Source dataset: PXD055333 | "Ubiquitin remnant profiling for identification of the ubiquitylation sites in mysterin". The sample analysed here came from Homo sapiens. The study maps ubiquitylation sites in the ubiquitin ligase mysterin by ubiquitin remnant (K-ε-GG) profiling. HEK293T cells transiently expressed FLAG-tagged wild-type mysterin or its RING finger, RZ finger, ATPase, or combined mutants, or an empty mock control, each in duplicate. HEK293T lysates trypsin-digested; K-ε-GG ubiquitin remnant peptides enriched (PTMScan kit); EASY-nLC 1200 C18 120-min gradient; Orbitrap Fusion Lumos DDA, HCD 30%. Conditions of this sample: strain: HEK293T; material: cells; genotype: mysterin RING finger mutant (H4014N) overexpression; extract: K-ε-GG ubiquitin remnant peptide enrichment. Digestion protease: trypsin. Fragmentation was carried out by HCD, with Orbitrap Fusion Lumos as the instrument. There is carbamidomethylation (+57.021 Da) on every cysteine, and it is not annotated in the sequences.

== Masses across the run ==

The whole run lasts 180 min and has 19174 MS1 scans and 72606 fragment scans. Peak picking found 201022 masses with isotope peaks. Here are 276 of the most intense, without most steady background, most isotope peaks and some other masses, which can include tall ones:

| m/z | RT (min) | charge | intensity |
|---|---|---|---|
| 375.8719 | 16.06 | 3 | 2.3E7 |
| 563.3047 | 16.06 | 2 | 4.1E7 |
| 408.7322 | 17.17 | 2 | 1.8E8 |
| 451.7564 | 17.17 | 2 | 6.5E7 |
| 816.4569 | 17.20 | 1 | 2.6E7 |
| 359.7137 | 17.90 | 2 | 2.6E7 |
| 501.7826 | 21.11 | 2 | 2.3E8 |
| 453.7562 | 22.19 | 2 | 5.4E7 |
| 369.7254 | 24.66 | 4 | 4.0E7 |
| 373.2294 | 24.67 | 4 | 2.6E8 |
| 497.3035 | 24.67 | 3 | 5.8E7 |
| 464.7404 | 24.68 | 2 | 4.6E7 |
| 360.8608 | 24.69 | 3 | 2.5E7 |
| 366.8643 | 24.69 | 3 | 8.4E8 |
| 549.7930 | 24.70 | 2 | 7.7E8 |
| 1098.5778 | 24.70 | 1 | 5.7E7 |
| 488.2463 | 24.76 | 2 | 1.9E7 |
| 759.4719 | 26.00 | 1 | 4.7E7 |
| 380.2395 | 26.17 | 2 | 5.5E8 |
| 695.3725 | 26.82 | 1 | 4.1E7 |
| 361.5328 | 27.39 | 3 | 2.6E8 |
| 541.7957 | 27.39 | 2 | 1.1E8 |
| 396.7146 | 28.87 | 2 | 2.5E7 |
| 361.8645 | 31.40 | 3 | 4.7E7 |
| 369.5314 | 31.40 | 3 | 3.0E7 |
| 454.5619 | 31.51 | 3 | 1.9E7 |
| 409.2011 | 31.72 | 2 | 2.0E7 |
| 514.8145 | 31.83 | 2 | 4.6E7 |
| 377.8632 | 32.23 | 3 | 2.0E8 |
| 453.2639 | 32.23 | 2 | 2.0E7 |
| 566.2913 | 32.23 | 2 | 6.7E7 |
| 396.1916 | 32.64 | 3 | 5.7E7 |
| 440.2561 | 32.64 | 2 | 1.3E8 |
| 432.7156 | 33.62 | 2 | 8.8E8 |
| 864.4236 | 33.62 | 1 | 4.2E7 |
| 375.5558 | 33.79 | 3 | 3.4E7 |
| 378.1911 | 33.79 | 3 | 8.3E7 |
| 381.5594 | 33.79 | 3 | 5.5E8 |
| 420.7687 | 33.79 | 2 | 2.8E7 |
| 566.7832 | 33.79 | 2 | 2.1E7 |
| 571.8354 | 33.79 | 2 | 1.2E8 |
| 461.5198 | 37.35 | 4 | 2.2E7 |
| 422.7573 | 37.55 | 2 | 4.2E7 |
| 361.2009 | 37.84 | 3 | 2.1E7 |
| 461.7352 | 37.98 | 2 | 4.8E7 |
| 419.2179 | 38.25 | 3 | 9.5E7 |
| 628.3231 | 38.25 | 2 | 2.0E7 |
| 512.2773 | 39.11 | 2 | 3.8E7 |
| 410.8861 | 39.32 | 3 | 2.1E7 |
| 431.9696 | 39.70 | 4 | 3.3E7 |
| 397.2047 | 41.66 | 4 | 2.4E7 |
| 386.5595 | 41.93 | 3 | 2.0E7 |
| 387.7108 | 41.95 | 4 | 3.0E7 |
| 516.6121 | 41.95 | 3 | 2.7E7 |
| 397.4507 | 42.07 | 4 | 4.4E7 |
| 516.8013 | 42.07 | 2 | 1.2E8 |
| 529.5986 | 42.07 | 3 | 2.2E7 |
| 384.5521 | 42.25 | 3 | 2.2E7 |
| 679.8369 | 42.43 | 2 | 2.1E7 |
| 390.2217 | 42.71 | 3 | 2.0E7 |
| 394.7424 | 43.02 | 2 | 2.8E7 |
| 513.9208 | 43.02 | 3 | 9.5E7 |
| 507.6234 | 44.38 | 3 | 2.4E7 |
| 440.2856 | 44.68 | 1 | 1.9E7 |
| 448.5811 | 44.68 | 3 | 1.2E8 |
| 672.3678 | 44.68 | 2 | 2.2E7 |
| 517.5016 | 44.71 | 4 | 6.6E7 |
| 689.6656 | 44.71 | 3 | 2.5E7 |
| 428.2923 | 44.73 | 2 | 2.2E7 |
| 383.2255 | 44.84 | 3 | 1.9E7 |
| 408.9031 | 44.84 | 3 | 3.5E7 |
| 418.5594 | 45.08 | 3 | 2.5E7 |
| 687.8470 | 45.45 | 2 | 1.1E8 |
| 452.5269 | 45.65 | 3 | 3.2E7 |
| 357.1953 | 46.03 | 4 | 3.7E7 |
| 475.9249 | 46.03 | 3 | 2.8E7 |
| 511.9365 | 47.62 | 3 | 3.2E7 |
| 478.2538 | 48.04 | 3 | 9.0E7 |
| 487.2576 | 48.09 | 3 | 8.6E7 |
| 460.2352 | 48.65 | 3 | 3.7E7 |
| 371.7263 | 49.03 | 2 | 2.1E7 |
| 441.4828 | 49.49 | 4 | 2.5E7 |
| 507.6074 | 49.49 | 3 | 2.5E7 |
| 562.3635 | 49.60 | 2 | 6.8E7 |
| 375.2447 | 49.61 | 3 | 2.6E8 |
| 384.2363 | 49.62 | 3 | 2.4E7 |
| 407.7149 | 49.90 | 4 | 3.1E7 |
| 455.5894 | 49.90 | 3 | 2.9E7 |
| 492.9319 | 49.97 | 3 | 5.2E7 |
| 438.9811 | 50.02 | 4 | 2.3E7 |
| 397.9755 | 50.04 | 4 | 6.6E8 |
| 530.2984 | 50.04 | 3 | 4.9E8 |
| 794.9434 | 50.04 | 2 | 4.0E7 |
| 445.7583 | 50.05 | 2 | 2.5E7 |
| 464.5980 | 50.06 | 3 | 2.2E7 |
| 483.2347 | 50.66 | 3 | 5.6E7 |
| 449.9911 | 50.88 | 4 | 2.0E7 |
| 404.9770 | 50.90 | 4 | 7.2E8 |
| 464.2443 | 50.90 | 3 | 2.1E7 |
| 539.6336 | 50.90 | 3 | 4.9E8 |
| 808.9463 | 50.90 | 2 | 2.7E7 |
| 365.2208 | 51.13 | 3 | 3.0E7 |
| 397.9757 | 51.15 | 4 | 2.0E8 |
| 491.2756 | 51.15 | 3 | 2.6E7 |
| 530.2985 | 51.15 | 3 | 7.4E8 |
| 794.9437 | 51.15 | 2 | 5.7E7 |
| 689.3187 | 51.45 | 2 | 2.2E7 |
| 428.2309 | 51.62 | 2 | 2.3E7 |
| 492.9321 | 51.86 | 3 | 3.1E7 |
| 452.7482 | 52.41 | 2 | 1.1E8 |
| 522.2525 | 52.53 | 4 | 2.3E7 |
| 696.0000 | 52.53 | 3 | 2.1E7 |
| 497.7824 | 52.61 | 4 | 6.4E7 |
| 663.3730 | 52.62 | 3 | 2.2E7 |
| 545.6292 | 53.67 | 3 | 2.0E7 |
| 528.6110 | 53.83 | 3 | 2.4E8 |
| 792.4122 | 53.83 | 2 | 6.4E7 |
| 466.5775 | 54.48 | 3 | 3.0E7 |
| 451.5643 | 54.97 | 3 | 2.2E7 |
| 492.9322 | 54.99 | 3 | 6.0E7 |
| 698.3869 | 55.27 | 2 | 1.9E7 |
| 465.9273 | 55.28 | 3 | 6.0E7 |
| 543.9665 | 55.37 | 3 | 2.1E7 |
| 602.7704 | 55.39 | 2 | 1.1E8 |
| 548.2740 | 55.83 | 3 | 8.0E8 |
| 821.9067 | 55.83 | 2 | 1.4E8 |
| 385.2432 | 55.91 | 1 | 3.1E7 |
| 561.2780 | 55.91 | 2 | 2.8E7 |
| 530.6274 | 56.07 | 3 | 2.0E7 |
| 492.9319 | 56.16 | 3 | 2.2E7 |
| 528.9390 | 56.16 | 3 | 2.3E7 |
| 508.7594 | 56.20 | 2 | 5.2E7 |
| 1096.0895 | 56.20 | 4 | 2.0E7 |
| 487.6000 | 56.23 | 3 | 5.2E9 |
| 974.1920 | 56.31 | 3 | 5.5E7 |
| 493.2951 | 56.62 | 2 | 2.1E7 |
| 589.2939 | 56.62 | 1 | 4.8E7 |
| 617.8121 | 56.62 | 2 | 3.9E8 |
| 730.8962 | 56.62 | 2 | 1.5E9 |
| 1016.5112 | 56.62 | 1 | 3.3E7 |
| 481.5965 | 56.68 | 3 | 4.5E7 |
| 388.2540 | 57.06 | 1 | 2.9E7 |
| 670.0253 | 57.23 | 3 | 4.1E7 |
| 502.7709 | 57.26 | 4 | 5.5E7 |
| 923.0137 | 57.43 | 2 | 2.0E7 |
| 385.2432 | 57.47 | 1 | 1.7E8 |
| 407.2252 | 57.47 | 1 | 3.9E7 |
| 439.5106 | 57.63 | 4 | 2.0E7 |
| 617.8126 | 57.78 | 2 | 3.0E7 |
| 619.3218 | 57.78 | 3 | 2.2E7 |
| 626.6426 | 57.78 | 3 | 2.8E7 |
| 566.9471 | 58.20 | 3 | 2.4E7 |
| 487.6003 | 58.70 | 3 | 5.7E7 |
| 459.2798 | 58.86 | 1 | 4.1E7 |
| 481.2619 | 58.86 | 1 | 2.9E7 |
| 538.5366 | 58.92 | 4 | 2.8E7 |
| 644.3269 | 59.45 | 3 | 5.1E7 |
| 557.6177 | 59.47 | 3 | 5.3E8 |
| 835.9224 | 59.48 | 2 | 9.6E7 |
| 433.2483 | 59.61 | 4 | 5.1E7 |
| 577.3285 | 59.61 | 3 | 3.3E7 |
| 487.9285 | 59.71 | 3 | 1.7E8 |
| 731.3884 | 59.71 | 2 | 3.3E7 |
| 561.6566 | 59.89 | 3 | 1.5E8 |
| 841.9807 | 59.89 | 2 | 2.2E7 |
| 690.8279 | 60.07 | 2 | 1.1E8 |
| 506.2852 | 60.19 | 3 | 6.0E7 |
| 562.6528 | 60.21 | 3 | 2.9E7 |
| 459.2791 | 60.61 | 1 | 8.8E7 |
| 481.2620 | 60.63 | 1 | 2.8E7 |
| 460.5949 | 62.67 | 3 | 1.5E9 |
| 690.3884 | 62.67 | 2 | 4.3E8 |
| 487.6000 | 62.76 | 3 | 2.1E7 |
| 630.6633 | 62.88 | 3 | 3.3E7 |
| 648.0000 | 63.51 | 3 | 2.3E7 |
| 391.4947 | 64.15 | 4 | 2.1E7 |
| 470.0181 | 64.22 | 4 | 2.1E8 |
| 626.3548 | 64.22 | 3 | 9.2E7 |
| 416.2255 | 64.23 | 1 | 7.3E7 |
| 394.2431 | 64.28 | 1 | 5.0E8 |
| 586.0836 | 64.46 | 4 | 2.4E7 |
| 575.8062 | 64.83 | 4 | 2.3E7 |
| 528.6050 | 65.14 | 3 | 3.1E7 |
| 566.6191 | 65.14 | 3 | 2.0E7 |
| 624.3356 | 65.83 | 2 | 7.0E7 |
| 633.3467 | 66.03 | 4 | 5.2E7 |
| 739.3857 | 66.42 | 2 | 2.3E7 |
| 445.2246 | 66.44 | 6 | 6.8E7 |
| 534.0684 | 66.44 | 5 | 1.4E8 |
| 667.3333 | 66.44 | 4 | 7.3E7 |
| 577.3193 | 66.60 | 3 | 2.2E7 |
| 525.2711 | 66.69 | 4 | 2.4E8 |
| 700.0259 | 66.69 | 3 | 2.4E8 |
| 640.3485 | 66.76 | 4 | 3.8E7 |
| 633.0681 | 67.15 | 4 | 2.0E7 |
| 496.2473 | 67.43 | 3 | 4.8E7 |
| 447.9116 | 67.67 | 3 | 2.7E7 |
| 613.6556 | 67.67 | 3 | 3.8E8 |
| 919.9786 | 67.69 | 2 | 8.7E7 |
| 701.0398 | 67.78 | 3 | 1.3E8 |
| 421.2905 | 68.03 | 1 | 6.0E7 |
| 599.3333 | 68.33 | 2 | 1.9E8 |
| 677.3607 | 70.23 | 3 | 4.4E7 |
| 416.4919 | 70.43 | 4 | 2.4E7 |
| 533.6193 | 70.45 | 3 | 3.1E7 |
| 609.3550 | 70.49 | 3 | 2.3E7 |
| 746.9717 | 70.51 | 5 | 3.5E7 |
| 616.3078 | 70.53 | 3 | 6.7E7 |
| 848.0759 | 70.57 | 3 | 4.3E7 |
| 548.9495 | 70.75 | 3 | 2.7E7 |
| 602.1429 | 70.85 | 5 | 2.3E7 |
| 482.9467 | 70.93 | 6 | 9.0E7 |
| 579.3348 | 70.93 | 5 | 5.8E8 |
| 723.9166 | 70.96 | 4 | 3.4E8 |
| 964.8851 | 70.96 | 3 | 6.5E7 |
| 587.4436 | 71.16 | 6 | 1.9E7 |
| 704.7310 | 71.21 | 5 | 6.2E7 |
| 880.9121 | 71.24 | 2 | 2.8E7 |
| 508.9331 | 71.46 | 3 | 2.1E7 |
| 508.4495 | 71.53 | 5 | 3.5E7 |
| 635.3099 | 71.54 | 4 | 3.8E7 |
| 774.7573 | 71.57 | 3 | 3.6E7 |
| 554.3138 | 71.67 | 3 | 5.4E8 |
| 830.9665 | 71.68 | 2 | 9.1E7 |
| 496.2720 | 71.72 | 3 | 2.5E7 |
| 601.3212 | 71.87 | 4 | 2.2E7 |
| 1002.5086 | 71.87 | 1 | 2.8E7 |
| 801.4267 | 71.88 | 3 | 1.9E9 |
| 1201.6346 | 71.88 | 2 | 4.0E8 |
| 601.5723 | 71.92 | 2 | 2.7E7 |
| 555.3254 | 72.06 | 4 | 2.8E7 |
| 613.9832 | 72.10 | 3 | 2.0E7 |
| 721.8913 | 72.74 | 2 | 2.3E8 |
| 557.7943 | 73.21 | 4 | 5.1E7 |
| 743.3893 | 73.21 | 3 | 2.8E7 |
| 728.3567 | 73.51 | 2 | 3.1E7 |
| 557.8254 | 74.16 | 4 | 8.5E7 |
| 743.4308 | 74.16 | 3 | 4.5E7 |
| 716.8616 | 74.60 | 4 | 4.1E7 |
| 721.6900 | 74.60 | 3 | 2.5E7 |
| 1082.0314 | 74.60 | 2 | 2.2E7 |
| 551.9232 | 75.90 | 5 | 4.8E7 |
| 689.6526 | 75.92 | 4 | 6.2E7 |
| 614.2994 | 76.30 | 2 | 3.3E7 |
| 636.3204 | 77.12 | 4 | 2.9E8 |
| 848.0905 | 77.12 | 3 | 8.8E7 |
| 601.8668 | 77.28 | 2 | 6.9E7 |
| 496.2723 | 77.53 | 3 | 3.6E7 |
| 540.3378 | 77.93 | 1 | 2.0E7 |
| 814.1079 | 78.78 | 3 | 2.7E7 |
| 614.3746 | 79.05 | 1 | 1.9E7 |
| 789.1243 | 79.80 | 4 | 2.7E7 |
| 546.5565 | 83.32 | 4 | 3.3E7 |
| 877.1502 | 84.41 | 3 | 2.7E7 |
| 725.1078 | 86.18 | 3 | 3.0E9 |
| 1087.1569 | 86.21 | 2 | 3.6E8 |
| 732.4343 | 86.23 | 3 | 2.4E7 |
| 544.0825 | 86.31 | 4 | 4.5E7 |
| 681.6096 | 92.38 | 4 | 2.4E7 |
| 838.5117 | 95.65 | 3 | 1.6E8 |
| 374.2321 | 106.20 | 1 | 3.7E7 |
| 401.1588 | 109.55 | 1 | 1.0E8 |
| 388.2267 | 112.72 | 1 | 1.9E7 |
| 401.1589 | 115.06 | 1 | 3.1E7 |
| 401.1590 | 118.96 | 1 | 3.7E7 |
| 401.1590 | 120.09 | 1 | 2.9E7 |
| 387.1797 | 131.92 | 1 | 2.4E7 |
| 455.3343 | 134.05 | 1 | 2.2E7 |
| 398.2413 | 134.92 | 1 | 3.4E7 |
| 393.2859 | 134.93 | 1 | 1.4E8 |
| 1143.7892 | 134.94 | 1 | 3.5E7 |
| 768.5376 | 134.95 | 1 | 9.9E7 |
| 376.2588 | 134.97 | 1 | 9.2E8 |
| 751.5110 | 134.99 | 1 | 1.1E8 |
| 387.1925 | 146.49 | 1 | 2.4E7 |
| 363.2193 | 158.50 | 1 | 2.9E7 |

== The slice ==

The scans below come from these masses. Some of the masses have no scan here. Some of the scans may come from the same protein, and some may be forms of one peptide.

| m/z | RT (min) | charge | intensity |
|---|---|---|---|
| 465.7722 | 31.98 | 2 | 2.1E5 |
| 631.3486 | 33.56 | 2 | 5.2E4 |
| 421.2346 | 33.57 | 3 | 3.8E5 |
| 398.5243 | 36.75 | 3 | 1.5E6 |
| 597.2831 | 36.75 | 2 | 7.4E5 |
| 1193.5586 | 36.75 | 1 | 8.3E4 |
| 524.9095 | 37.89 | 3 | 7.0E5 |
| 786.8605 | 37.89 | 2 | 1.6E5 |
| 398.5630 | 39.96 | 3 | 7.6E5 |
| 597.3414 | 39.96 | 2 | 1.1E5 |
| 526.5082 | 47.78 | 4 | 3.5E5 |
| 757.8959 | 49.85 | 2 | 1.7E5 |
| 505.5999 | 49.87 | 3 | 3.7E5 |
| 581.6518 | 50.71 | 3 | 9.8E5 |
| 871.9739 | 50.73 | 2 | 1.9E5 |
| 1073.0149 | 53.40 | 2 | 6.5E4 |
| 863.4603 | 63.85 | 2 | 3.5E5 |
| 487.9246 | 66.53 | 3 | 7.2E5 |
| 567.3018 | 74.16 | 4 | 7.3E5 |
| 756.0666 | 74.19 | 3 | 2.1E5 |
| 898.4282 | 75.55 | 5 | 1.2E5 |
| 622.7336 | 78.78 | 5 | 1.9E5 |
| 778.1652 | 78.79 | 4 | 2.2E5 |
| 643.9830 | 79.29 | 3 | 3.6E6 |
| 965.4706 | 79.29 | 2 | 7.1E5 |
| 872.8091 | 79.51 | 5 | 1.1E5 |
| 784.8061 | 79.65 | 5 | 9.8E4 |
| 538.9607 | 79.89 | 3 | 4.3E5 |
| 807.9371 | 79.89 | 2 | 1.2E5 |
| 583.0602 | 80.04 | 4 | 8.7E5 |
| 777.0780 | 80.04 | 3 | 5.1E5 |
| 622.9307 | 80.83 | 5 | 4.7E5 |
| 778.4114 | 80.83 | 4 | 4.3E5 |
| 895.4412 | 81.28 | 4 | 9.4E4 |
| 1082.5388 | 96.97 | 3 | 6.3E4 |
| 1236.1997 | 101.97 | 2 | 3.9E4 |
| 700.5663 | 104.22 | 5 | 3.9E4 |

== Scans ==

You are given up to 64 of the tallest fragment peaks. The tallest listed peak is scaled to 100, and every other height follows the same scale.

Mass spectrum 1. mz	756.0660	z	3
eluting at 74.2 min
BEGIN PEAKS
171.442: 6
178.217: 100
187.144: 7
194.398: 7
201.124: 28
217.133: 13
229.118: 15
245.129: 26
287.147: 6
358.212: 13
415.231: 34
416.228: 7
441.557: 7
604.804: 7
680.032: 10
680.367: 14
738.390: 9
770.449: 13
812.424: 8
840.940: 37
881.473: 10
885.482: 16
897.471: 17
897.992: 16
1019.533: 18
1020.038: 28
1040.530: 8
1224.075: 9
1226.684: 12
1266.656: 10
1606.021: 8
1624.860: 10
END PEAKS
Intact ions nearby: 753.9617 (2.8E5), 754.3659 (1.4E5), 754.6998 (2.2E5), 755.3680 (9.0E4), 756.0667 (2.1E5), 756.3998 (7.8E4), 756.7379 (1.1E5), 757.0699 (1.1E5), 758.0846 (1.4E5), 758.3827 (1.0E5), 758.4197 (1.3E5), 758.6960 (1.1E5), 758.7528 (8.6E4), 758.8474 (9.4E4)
Ions assigned: 415.231 = y4+; 770.449 = y6+; 885.482 = y7+; 1226.684 = y10+; 840.940 = y14++; 897.471 = y15++; 1019.533 = y17++; 680.032 = y17+++; 229.118 = b2+; 1040.530 = b9+; 201.124 = a2+; 358.212 = internal-PFL; 680.367 = y17+++ 13C; 1020.038 = y17++ 13C
Peptide call: VEPFLPGHYEVLDLK[GG]PNGK
Certainty: fairly high
Protein: Asparagine synthetase [glutamine-hydrolyzing] (ASNS, P08243)

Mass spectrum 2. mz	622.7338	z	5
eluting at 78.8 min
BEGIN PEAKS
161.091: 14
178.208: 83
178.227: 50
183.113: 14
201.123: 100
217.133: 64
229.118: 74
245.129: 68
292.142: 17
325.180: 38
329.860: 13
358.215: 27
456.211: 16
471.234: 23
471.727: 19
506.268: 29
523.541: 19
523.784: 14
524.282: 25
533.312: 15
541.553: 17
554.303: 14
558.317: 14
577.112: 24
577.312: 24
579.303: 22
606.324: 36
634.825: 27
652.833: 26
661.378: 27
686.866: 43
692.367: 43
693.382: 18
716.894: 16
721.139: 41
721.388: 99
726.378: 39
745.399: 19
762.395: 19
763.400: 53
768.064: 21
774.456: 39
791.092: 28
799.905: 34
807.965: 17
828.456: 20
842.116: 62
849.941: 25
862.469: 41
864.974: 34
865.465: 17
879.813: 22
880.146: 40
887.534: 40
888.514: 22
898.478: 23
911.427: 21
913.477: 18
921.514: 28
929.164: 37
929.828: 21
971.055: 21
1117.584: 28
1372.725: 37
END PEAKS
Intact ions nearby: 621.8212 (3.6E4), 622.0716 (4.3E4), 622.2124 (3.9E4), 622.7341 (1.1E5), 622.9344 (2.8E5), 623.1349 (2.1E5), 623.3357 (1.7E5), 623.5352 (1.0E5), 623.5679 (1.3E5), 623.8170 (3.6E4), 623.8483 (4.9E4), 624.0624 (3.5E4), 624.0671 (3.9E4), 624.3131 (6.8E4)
Ions assigned: 506.268 = y4+; 692.367 = y6+; 763.400 = y7+; 862.469 = y8+; 1372.725 = y12+; 686.866 = y12++; 864.974 = y15++; 921.514 = y16++; 971.055 = y17++; 842.116 = y22+++; 879.813 = y23+++; 577.112 = y25^5; 229.118 = b2+; 634.825 = b11++; 745.399 = y7-H2O+; 201.123 = a2+; 292.142 = internal-PGH; 358.215 = internal-PFL; 577.312 = y25^5 13C; 880.146 = y23+++ 13C
Peptide call: VEPFLPGHYEVLDLKPNGK[GG]VASVEMVK
Certainty: fairly high
Protein: Asparagine synthetase [glutamine-hydrolyzing] (ASNS, P08243)

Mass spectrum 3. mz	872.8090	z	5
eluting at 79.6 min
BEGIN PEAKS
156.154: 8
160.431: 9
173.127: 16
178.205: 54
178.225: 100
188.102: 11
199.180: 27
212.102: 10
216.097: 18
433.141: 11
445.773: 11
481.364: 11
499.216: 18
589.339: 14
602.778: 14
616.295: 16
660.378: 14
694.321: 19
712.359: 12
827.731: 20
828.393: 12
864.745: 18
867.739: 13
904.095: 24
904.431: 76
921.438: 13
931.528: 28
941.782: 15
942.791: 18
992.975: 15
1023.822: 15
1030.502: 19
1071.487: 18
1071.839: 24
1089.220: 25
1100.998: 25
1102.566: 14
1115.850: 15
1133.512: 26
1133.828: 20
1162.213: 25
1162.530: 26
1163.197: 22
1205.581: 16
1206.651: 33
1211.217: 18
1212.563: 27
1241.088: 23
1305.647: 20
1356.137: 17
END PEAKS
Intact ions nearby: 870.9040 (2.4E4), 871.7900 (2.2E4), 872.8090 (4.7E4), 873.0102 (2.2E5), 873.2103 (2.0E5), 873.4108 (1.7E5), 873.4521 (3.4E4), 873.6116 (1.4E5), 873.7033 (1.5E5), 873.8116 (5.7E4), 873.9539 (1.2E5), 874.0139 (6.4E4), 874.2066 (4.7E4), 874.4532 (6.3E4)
Ions assigned: 694.321 = y12++; 992.975 = y16++; 1212.563 = y19++; 1241.088 = y20++; 827.731 = y20+++; 904.095 = y22+++; 941.782 = y23+++; 1162.213 = y30+++; 1211.217 = y31+++; 216.097 = b2+; 616.295 = b6+; 499.216 = b5-H2O+; 712.359 = b7-NH3+; 188.102 = a2+; 904.431 = y22+++ 13C
Peptide call: NTDSVVIFSGEGSDELTQGYIYFHK[GG]APSPEKAEEESER
Certainty: fairly high
Other contenders: NTDSVVIFSGEGSDELTQGYIYFHKAPSPEK[GG]AEEESER, very low
Localization is not certain.
Protein: Asparagine synthetase [glutamine-hydrolyzing] (ASNS, P08243)

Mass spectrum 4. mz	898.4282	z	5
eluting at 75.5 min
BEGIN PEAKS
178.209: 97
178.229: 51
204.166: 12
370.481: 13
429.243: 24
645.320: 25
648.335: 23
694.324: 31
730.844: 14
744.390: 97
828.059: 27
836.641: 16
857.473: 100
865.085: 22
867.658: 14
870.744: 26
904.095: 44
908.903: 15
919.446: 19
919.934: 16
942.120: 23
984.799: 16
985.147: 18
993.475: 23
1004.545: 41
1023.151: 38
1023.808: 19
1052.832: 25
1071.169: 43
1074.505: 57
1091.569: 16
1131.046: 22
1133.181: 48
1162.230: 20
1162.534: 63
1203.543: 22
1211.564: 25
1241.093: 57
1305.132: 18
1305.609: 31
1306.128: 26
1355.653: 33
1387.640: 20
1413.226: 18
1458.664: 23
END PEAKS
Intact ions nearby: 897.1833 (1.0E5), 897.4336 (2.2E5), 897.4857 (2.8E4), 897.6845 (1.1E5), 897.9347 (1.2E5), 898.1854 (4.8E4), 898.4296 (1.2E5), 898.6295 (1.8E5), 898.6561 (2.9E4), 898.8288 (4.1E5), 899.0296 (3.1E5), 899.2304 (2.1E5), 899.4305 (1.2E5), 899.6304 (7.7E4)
Compared with scan 3, the neutral mass is about 128.10 Da heavier. Shared peaks include scan 3's y12++, y20++ and y22+++. Moved by the same mass: scan 3's b6+ to 744.390 (b7+ here).
Ions assigned: 1203.543 = y10+; 1387.640 = y12+; 694.324 = y12++; 1458.664 = y13+; 919.446 = y15++; 1074.505 = y17++; 1131.046 = y18++; 1241.093 = y20++; 1305.132 = y21++; 1355.653 = y22++; 904.095 = y22+++; 984.799 = y24+++; 1023.151 = y25+++; 1071.169 = y27+++; 1133.181 = y29+++; 645.320 = b6+; 744.390 = b7+; 857.473 = b8+; 429.243 = b8++; 1004.545 = b9+; 1091.569 = b10+; 1162.534 = b22-NH3++
Peptide call: KNTDSVVIFSGEGSDELTQGYIYFHK[GG]APSPEKAEEESER
Certainty: fairly high
Protein: Asparagine synthetase [glutamine-hydrolyzing] (ASNS, P08243)

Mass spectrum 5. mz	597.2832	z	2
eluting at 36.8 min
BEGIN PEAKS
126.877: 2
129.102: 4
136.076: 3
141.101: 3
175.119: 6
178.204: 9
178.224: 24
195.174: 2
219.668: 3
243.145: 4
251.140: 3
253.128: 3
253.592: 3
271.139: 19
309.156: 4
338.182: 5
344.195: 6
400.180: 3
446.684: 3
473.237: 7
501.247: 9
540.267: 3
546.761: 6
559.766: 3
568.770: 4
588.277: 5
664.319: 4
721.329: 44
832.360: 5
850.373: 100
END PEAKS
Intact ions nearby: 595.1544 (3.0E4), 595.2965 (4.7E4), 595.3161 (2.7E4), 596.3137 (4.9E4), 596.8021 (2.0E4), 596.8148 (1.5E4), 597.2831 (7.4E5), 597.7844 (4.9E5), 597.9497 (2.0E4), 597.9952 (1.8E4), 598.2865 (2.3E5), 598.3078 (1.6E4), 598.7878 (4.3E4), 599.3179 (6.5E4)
Ions assigned: 175.119 = y1+; 338.182 = y2+; 501.247 = y3+; 664.319 = y4+; 721.329 = y5+; 850.373 = y6+; 546.761 = y7++; 344.195 = b2+; 473.237 = b3+; 832.360 = y6-H2O+; 588.277 = p-H2O++; 136.076 = immonium Y
Peptide call: TK[GG]EGYYYR
Certainty: high
Protein: Asparagine synthetase [glutamine-hydrolyzing] (ASNS, P08243)

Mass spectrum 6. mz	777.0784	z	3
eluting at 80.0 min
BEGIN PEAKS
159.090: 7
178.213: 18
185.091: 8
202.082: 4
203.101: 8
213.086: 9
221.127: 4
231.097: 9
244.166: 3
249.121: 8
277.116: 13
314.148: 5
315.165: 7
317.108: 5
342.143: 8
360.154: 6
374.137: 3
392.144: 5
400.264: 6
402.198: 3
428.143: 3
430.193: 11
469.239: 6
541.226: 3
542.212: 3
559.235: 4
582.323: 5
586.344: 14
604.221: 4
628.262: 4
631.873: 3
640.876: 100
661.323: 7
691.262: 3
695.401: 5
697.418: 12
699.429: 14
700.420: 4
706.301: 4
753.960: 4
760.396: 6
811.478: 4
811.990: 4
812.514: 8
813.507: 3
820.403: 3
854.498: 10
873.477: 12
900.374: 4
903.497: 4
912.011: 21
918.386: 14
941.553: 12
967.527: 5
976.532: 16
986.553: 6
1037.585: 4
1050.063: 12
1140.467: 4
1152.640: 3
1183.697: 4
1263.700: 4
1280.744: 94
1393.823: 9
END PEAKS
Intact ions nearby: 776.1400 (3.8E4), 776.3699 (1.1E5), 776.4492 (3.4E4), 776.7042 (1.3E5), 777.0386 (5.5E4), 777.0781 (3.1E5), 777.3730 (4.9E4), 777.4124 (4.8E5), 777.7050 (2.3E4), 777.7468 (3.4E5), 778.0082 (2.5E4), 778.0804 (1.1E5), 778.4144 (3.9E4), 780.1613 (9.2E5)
Ions assigned: 244.166 = y2+; 400.264 = y3+; 586.344 = y4+; 699.429 = y5+; 812.514 = y6+; 941.553 = y7+; 1183.697 = y8+; 1280.744 = y9+; 640.876 = y9++; 1393.823 = y10+; 697.418 = y10++; 753.960 = y11++; 854.498 = y13++; 912.011 = y14++; 976.532 = y15++; 1050.063 = y16++; 231.097 = b2+; 631.873 = y9-H2O++; 903.497 = y14-NH3++; 967.527 = y15-H2O++; 213.086 = b2-H2O+; 360.154 = b3-H2O+; 604.221 = b5-H2O+; 691.262 = b6-H2O+; 918.386 = b8-H2O+; 203.101 = a2+; 202.082 = internal-SN; 221.127 = internal-TF-CO; 249.121 = internal-TF; 277.116 = internal-FE; 315.165 = internal-SNL; 317.108 = internal-DSN; 374.137 = internal-FED-H2O; 392.144 = internal-FED; 430.193 = internal-DSNL; 469.239 = internal-PK[GG]E; 582.323 = internal-IPK[GG]E; 159.090 = immonium W
Peptide call: ETFEDSNLIPK[GG]EILWRPK
Certainty: high
Protein: Asparagine synthetase [glutamine-hydrolyzing] (ASNS, P08243)

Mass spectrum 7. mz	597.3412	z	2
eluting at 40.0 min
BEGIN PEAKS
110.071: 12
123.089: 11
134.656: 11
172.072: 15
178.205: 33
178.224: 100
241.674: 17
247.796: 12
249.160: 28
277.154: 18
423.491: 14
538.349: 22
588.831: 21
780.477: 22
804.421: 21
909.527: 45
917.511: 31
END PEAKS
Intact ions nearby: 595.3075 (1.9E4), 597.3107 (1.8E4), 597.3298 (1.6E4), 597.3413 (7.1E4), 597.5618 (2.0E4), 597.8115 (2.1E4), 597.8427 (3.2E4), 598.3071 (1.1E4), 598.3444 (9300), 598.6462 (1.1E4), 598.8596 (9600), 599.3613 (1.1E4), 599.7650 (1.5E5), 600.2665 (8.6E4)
Ions assigned: 538.349 = y4+; 780.477 = y5+; 909.527 = y6+; 172.072 = b2+; 588.831 = p-NH3++; 110.071 = immonium H
Peptide call: NGIEK[GG]HLLR
Certainty: high
Protein: Asparagine synthetase [glutamine-hydrolyzing] (ASNS, P08243)

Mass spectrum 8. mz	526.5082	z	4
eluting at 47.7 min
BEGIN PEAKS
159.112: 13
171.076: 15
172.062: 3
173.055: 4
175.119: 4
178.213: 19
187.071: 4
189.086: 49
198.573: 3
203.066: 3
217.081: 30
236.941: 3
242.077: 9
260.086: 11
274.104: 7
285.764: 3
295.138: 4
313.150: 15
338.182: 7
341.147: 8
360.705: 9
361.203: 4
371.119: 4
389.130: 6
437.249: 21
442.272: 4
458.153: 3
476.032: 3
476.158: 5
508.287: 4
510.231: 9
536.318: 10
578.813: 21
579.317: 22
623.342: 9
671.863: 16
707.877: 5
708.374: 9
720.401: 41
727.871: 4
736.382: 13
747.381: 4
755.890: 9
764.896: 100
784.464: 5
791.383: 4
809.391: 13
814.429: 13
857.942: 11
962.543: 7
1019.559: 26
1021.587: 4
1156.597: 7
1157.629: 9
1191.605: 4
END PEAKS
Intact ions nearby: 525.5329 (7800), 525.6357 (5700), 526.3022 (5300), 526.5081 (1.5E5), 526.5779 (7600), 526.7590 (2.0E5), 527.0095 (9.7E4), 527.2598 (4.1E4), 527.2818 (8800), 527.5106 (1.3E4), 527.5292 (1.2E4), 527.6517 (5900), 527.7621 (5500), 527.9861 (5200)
Ions assigned: 175.119 = y1+; 338.182 = y2+; 437.249 = y3+; 536.318 = y4+; 623.342 = y5+; 720.401 = y6+; 360.705 = y6++; 962.543 = y7+; 1019.559 = y8+; 578.813 = y9++; 671.863 = y11++; 736.382 = y12++; 764.896 = y13++; 814.429 = y14++; 857.942 = y15++; 217.081 = b2+; 274.104 = b3+; 389.130 = b4+; 476.158 = b5+; 727.871 = y12-NH3++; 755.890 = y13-H2O++; 371.119 = b4-H2O+; 458.153 = b5-H2O+; 189.086 = a2+; 173.055 = internal-GD; 187.071 = internal-EG; 203.066 = internal-DS; 242.077 = internal-GDS-H2O; 260.086 = internal-GDS; 579.317 = y9++ 13C
Peptide call: SEGDSVGESVHGK[GG]PSVVYR
Certainty: high
Protein: Protein RER1 (RER1, O15258)

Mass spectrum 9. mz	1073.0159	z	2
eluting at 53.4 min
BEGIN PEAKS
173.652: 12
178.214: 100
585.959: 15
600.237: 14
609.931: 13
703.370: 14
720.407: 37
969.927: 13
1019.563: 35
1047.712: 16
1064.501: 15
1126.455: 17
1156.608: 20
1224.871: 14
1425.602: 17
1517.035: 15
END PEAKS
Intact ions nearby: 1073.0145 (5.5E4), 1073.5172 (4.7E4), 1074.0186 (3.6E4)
Ions assigned: 720.407 = y6+; 1019.563 = y8+; 1156.608 = y9+; 1126.455 = b11+; 1425.602 = b13+; 703.370 = y6-NH3+; 1064.501 = p-NH3++
Peptide call: [Acetyl]-SEGDSVGESVHGK[GG]PSVVYR
Certainty: low
Protein: Protein RER1 (RER1, O15258), if the peptide is right

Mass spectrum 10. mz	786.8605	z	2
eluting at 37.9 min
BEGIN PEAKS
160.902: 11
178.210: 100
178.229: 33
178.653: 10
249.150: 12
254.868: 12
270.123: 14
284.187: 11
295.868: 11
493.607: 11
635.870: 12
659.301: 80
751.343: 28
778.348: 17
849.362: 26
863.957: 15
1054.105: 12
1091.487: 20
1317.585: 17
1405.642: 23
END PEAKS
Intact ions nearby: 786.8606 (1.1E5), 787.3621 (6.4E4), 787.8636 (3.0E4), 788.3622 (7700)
Ions assigned: 849.362 = y7+; 1091.487 = y8+; 1317.585 = y10+; 659.301 = y10++; 751.343 = y12++; 778.348 = p-NH3++
Peptide call: APSPEK[GG]AEEESER
Certainty: fairly high
Protein: Asparagine synthetase [glutamine-hydrolyzing] (ASNS, P08243)

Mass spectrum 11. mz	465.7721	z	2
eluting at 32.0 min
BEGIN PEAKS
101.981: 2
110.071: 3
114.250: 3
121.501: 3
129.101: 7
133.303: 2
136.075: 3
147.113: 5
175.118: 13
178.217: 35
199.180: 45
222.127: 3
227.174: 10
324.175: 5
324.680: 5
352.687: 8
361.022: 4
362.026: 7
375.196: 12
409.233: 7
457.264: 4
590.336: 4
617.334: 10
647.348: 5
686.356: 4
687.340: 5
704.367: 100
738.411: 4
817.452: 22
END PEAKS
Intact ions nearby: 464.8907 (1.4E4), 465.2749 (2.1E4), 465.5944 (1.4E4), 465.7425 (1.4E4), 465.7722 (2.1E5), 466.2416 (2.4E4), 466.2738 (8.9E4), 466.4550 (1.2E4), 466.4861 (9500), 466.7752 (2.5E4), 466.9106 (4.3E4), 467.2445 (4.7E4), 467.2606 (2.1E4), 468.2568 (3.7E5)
Ions assigned: 175.118 = y1+; 375.196 = y3+; 617.334 = y4+; 704.367 = y5+; 352.687 = y5++; 817.452 = y6+; 409.233 = y6++; 227.174 = b2+; 686.356 = y5-H2O+; 687.340 = y5-NH3+; 738.411 = b6-H2O+; 199.180 = a2+
Peptide call: LLSK[GG]AER
Certainty: high
Protein: CXXC-type zinc finger protein 5 (CXXC5, Q7LFL8) (or a close relative)

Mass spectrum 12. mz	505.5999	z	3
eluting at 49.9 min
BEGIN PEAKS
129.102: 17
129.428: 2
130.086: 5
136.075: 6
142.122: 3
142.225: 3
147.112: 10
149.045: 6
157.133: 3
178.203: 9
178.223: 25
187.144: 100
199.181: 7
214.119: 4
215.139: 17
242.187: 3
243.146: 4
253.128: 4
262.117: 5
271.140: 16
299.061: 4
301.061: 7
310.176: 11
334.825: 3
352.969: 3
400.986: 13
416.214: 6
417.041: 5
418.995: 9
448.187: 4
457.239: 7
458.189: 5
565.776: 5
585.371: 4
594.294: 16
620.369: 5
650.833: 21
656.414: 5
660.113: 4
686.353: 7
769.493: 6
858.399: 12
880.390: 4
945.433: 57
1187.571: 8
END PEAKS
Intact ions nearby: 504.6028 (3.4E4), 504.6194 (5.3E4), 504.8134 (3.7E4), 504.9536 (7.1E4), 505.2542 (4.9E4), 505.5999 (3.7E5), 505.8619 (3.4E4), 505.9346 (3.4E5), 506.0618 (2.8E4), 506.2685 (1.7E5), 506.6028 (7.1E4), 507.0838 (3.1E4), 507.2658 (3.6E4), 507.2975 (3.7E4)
Ions assigned: 147.112 = y1+; 310.176 = y2+; 457.239 = y3+; 686.353 = y5+; 858.399 = y7+; 945.433 = y8+; 1187.571 = y9+; 594.294 = y9++; 650.833 = y10++; 215.139 = b2+; 129.102 = y1-H2O+; 130.086 = y1-NH3+; 271.140 = y4-NH3++; 187.144 = a2+; 136.075 = immonium Y
Peptide call: TIIK[GG]SGDQTFYK
Certainty: high
Protein: Programmed cell death protein 2-like (PDCD2L, Q9BRP1)

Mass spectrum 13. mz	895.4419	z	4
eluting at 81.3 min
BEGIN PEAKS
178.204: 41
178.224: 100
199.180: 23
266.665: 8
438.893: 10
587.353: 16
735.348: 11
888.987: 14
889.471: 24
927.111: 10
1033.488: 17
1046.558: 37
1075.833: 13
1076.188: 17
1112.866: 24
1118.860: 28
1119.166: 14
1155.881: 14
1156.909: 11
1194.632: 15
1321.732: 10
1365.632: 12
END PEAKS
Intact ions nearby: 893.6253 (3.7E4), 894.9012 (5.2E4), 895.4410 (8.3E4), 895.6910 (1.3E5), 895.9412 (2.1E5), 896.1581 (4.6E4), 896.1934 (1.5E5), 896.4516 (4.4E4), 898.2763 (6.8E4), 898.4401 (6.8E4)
Ions assigned: 587.353 = y4+; 1046.558 = y8+; 1321.732 = y10+; 888.987 = y15++; 1155.881 = y29+++; 735.348 = b12++; 199.180 = a2+
Peptide call: ILQEYVEHQVDDAMMANAAQKFPFNTPK[GG]TK
Certainty: low
Protein: Asparagine synthetase [glutamine-hydrolyzing] (ASNS, P08243), if the peptide is right

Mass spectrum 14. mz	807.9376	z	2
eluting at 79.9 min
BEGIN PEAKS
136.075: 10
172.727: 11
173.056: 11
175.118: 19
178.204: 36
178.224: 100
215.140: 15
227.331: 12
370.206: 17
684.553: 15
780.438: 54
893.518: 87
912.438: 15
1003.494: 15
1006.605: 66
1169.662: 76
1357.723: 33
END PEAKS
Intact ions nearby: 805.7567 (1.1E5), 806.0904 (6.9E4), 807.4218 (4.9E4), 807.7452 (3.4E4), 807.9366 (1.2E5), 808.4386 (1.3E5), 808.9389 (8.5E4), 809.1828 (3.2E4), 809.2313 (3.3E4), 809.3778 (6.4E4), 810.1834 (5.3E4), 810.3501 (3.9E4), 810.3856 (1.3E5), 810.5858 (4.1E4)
Ions assigned: 175.118 = y1+; 780.438 = y5+; 893.518 = y6+; 1006.605 = y7+; 1169.662 = y8+; 1357.723 = y10+; 136.075 = immonium Y
Peptide call: ASVGMYLISK[GG]YIR
Certainty: high
Protein: Asparagine synthetase [glutamine-hydrolyzing] (ASNS, P08243)

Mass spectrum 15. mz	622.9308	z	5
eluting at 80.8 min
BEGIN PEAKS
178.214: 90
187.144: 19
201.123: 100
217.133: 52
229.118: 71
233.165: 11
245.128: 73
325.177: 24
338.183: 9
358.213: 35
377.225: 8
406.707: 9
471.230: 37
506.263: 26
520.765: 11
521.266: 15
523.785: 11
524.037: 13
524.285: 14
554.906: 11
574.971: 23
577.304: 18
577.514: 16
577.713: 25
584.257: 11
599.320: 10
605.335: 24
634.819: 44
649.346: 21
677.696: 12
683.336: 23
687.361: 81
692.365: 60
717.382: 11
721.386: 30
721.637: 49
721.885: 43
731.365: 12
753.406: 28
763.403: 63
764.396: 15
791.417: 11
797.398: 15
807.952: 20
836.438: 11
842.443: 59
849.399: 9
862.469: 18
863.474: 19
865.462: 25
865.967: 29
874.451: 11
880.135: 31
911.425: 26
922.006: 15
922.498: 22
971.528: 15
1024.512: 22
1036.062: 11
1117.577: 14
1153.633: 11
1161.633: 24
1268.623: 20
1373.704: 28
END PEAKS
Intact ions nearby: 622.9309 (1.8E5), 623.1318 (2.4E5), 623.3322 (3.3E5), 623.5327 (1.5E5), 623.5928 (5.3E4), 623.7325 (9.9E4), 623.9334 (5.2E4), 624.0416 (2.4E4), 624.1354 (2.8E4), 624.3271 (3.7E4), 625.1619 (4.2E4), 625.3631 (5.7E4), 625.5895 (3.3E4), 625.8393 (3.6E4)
Compared with scan 2, the neutral mass is about 0.98 Da heavier. Recurring here: scan 2's b2+, b11++, y4+, y6+, y7+ and y8+. Moved by the same mass, divided by the ion's charge: scan 2's y15++ to 865.462, y16++ to 922.006, y17++ to 971.528, y22+++ to 842.443, y23+++ to 880.135.
Ions assigned: 377.225 = y3+; 506.263 = y4+; 605.335 = y5+; 692.365 = y6+; 763.403 = y7+; 862.469 = y8+; 807.952 = y14++; 865.462 = y15++; 577.304 = y15+++; 922.006 = y16++; 971.528 = y17++; 1036.062 = y18++; 1117.577 = y19++; 842.443 = y22+++; 880.135 = y23+++; 229.118 = b2+; 520.765 = b9++; 1268.623 = b11+; 634.819 = b11++; 201.123 = a2+; 358.213 = internal-PFL; 649.346 = internal-PFLPGH; 521.266 = b9++ 13C; 863.474 = y8+ 13C; 865.967 = y15++ 13C
Peptide call: VEPFLPGHYEVLDLK[GG]PN[Deamidated]GKVASVEMVK
Certainty: fairly high
Protein: Asparagine synthetase [glutamine-hydrolyzing] (ASNS, P08243)

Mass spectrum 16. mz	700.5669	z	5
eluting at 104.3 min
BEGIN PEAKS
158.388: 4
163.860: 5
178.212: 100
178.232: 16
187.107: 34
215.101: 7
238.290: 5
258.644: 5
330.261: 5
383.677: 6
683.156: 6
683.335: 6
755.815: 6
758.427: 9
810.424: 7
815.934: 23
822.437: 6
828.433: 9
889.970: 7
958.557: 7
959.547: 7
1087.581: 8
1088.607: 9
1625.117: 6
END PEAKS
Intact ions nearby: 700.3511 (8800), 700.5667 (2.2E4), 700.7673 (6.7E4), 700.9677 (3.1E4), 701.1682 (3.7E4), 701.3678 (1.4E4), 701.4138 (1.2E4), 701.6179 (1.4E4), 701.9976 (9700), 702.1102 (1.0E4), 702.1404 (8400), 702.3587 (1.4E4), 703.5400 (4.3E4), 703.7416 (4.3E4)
Ions assigned: 258.644 = y4++; 758.427 = y5+; 958.557 = y7+; 1087.581 = y8+; 815.934 = y13++; 215.101 = b2+; 187.107 = a2+
Peptide call: DVPLHALYDNVEK[GG]LFPGFEIETVK[GG]NNLR
Certainty: very low
Protein: Asparagine synthetase [glutamine-hydrolyzing] (ASNS, P08243), if the peptide is right

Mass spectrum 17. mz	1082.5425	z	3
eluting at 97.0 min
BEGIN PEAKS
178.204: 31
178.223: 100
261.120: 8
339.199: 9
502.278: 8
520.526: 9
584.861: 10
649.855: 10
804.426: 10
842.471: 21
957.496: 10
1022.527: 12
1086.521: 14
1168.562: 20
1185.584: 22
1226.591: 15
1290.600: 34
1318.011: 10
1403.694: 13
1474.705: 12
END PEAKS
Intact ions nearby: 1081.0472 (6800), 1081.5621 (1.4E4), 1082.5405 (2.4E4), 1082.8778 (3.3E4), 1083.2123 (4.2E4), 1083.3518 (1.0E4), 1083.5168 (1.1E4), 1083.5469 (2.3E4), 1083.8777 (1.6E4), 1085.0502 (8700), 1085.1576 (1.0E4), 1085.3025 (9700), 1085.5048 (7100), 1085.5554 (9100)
Ions assigned: 842.471 = y8+; 957.496 = y9+; 1086.521 = y10+; 1290.600 = y12+; 1403.694 = y13+; 1474.705 = y14+; 1022.527 = b8+; 1185.584 = b9+; 1226.591 = y12-CH4SO+; 1168.562 = b9-NH3+; 339.199 = internal-PLQ
Peptide call: [Gln->pyro-Glu]-QLK[GG]EAQVQYPLQTFAIGM[Oxidation]EDSPDLLAAR
Certainty: fairly high
Protein: Asparagine synthetase [glutamine-hydrolyzing] (ASNS, P08243)

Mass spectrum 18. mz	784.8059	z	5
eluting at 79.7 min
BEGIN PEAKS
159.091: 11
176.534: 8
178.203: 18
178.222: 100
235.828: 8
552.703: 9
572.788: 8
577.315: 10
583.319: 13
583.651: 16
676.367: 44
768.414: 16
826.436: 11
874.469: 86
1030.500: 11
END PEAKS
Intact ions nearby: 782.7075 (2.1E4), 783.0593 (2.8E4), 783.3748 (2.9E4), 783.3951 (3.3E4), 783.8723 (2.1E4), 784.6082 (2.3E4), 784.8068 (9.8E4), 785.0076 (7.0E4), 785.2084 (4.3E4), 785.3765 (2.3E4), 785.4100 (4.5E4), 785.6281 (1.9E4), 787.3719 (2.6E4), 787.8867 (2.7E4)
Ions assigned: 577.315 = y10++; 676.367 = y12++; 768.414 = y14++; 874.469 = y16++; 583.319 = y16+++; 159.091 = immonium W; 583.651 = y16+++ 13C
Peptide call: DAPVHGSPTGPGAWTASK[GG]LGGIPDALPTVAAPRPVCQR selected as M+1
Certainty: low
Protein: Programmed cell death protein 2-like (PDCD2L, Q9BRP1), if the peptide is right

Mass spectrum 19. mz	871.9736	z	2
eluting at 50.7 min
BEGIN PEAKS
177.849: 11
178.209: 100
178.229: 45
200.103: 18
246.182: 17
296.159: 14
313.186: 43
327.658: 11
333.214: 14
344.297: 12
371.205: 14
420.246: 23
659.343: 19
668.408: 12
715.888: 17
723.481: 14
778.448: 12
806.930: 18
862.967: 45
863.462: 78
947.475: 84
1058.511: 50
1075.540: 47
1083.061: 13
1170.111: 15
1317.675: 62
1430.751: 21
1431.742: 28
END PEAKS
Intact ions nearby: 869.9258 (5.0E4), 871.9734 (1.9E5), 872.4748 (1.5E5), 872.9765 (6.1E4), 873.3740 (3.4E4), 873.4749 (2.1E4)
Ions assigned: 246.182 = y2+; 333.214 = y3+; 420.246 = y4+; 947.475 = y9+; 1075.540 = y10+; 1317.675 = y11+; 659.343 = y11++; 1430.751 = y12+; 715.888 = y12++; 200.103 = b2+; 313.186 = b3+; 668.408 = b5+; 1058.511 = y10-NH3+; 296.159 = b3-NH3+; 778.448 = b6-H2O+; 862.967 = p-H2O++; 863.462 = p-NH3++; 371.205 = internal-K[GG]Q; 1431.742 = y12+ 13C
Peptide call: QALLK[GG]QGQDNLSSVK
Certainty: high
Protein: Endoplasmic reticulum resident protein 29 (ERP29, P30040)

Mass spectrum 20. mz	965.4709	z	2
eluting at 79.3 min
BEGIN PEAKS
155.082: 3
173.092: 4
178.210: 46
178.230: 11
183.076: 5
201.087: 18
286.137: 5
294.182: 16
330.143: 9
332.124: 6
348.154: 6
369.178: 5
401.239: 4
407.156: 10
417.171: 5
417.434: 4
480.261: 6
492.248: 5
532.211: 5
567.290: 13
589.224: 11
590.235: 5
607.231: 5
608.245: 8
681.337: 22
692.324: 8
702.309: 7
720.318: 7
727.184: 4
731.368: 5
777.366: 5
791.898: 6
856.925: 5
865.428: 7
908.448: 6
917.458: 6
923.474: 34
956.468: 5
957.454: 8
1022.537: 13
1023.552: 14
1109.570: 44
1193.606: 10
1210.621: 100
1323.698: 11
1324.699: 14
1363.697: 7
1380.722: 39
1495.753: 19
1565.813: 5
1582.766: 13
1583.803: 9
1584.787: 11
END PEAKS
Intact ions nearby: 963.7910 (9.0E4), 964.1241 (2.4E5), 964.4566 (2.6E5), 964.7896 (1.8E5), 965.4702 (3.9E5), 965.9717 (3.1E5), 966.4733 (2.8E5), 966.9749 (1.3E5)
Ions assigned: 294.182 = y2+; 480.261 = y3+; 567.290 = y4+; 681.337 = y5+; 923.474 = y6+; 1022.537 = y7+; 1109.570 = y8+; 1210.621 = y9+; 1323.698 = y10+; 1380.722 = y11+; 1495.753 = y12+; 1582.766 = y13+; 791.898 = y13++; 865.428 = y14++; 201.087 = b2+; 348.154 = b3+; 607.231 = b6+; 720.318 = b7+; 1193.606 = y9-NH3+; 1363.697 = y11-NH3+; 856.925 = y14-NH3++; 183.076 = b2-H2O+; 330.143 = b3-H2O+; 417.171 = b4-H2O+; 532.211 = b5-H2O+; 589.224 = b6-H2O+; 702.309 = b7-H2O+; 173.092 = a2+; 692.324 = a7+; 956.468 = p-H2O++; 286.137 = internal-DGI; 401.239 = internal-ITSV; 407.156 = internal-FSDG; 1324.699 = y10+ 13C
Peptide call: EAFSDGITSVK[GG]NSWFK
Certainty: high
Protein: Asparagine synthetase [glutamine-hydrolyzing] (ASNS, P08243)

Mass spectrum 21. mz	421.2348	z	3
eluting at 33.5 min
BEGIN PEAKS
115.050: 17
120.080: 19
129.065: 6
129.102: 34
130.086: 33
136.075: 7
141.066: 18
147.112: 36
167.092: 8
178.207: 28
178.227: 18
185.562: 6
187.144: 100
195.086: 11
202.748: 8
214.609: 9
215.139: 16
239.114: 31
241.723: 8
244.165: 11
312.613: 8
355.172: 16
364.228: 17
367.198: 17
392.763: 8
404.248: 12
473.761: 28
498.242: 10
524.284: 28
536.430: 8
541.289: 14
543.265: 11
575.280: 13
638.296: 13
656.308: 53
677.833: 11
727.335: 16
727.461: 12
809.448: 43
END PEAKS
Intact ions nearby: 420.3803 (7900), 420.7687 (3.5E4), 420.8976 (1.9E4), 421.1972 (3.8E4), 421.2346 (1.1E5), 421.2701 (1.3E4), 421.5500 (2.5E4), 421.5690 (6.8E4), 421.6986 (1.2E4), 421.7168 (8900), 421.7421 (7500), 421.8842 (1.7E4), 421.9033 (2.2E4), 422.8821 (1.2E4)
Ions assigned: 147.112 = y1+; 404.248 = y4+; 809.448 = y6+; 473.761 = y7++; 524.284 = y8++; 215.139 = b2+; 129.102 = y1-H2O+; 130.086 = y1-NH3+; 187.144 = a2+; 543.265 = internal-HYK[GG]; 136.075 = immonium Y
Peptide call: TLTHYK[GG]SAVK
Certainty: fairly high
Protein: Asparagine synthetase [glutamine-hydrolyzing] (ASNS, P08243)

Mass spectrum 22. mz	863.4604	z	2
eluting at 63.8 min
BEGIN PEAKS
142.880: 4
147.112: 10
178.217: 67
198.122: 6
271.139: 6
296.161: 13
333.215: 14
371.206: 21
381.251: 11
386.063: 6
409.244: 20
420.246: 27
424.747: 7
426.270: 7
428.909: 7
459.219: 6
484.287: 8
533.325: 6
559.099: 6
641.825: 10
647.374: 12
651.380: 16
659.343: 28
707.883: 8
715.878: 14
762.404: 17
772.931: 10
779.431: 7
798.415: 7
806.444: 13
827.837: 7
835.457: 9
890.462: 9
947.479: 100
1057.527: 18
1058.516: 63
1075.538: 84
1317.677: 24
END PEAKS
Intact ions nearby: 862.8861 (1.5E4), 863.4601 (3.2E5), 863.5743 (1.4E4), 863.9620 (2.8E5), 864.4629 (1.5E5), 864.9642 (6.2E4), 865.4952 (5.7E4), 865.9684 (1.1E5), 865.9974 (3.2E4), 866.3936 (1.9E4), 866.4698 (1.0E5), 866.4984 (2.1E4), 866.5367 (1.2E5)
Compared with scan 19, the neutral mass is about 17.03 Da lighter. Recurring here: scan 19's y3+, y4+, y9+, y10+, y11+, y11++ and y12++. Shifted by that mass: scan 19's b3+ to 296.161, b5+ to 651.380.
Ions assigned: 147.112 = y1+; 333.215 = y3+; 420.246 = y4+; 533.325 = y5+; 647.374 = y6+; 762.404 = y7+; 890.462 = y8+; 947.479 = y9+; 1075.538 = y10+; 1317.677 = y11+; 659.343 = y11++; 715.878 = y12++; 296.161 = b3+; 409.244 = b4+; 651.380 = b5+; 779.431 = b6+; 1057.527 = y10-H2O+; 1058.516 = y10-NH3+; 381.251 = a4+; 371.206 = internal-K[GG]Q; 484.287 = internal-LK[GG]Q
Peptide call: [Gln->pyro-Glu]-QALLK[GG]QGQDNLSSVK
Certainty: high
Protein: Endoplasmic reticulum resident protein 29 (ERP29, P30040)

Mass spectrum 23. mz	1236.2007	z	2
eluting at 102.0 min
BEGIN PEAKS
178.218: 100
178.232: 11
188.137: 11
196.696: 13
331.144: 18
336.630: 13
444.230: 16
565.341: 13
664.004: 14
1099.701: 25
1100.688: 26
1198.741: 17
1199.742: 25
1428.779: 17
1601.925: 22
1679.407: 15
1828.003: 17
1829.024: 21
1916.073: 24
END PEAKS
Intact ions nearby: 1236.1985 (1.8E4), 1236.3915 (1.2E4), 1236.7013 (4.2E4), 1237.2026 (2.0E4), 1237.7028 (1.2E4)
Ions assigned: 1099.701 = y9+; 1198.741 = y10+; 331.144 = b3+; 444.230 = b4+; 1199.742 = y10+ 13C
Peptide call: IGCLLSGGLDSSLVAATLLK[GG]QLK
Certainty: low
Protein: Asparagine synthetase [glutamine-hydrolyzing] (ASNS, P08243), if the peptide is right

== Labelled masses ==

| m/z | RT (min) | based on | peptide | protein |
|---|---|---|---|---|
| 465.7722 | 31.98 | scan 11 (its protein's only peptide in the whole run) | LLSK[GG]AER | CXXC5 (or a close relative) (rests on one peptide) |
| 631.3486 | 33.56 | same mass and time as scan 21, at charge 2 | TLTHYK[GG]SAVK | ASNS |
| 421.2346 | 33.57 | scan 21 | TLTHYK[GG]SAVK | ASNS |
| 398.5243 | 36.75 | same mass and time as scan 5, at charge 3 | TK[GG]EGYYYR | ASNS |
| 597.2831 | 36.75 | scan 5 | TK[GG]EGYYYR | ASNS |
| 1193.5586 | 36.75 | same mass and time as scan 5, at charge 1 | TK[GG]EGYYYR | ASNS |
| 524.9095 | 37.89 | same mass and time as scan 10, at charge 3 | APSPEK[GG]AEEESER | ASNS |
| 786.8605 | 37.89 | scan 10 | APSPEK[GG]AEEESER | ASNS |
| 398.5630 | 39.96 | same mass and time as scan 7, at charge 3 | NGIEK[GG]HLLR | ASNS |
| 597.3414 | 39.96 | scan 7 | NGIEK[GG]HLLR | ASNS |
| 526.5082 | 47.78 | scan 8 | SEGDSVGESVHGK[GG]PSVVYR | RER1 |
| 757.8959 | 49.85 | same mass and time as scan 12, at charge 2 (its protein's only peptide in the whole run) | TIIK[GG]SGDQTFYK | PDCD2L (rests on one peptide) |
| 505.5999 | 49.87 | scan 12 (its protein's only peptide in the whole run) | TIIK[GG]SGDQTFYK | PDCD2L (rests on one peptide) |
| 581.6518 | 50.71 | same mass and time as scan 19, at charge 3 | QALLK[GG]QGQDNLSSVK | ERP29 |
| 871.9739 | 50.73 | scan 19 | QALLK[GG]QGQDNLSSVK | ERP29 |
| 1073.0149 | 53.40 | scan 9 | [Acetyl]-SEGDSVGESVHGK[GG]PSVVYR (uncertain) | RER1, if the peptide is right |
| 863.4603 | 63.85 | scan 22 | [Gln->pyro-Glu]-QALLK[GG]QGQDNLSSVK | ERP29 |
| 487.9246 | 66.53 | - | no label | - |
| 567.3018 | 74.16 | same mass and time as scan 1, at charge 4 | VEPFLPGHYEVLDLK[GG]PNGK | ASNS |
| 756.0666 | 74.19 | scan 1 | VEPFLPGHYEVLDLK[GG]PNGK | ASNS |
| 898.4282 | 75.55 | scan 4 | KNTDSVVIFSGEGSDELTQGYIYFHK[GG]APSPEKAEEESER | ASNS |
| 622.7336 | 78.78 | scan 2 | VEPFLPGHYEVLDLKPNGK[GG]VASVEMVK | ASNS |
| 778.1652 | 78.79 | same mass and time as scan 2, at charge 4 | VEPFLPGHYEVLDLKPNGK[GG]VASVEMVK | ASNS |
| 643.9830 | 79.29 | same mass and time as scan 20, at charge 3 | EAFSDGITSVK[GG]NSWFK | ASNS |
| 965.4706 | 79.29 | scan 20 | EAFSDGITSVK[GG]NSWFK | ASNS |
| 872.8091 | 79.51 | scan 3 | NTDSVVIFSGEGSDELTQGYIYFHK[GG]APSPEKAEEESER (site uncertain) | ASNS |
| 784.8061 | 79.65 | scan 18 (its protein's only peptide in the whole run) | DAPVHGSPTGPGAWTASK[GG]LGGIPDALPTVAAPRPVCQR selected as M+1 (uncertain) | PDCD2L, if the peptide is right (rests on one peptide) |
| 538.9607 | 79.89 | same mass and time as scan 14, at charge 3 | ASVGMYLISK[GG]YIR | ASNS |
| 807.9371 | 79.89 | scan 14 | ASVGMYLISK[GG]YIR | ASNS |
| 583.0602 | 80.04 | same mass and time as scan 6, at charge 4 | ETFEDSNLIPK[GG]EILWRPK | ASNS |
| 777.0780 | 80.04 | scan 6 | ETFEDSNLIPK[GG]EILWRPK | ASNS |
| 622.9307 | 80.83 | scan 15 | VEPFLPGHYEVLDLK[GG]PN[Deamidated]GKVASVEMVK | ASNS |
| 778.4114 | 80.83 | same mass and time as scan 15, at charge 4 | VEPFLPGHYEVLDLK[GG]PN[Deamidated]GKVASVEMVK | ASNS |
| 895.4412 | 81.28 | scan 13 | ILQEYVEHQVDDAMMANAAQKFPFNTPK[GG]TK (uncertain) | ASNS, if the peptide is right |
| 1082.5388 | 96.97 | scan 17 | [Gln->pyro-Glu]-QLK[GG]EAQVQYPLQTFAIGM[Oxidation]EDSPDLLAAR | ASNS |
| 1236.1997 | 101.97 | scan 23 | IGCLLSGGLDSSLVAATLLK[GG]QLK (uncertain) | ASNS, if the peptide is right |
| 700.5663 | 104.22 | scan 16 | DVPLHALYDNVEK[GG]LFPGFEIETVK[GG]NNLR (only a guess) | ASNS, if the peptide is right |

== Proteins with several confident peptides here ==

- Scans 1, 2, 3, 4, 5, 6, 7, 10, 14, 15, 17, 20 and 21: 12 peptides of Asparagine synthetase [glutamine-hydrolyzing] (ASNS, P08243). These scans cover residues 177-203, 273-300, 341-392, 441-483, 512-519 and 551-560 of its 561 residues. Scans 13, 16 and 23 may belong here too.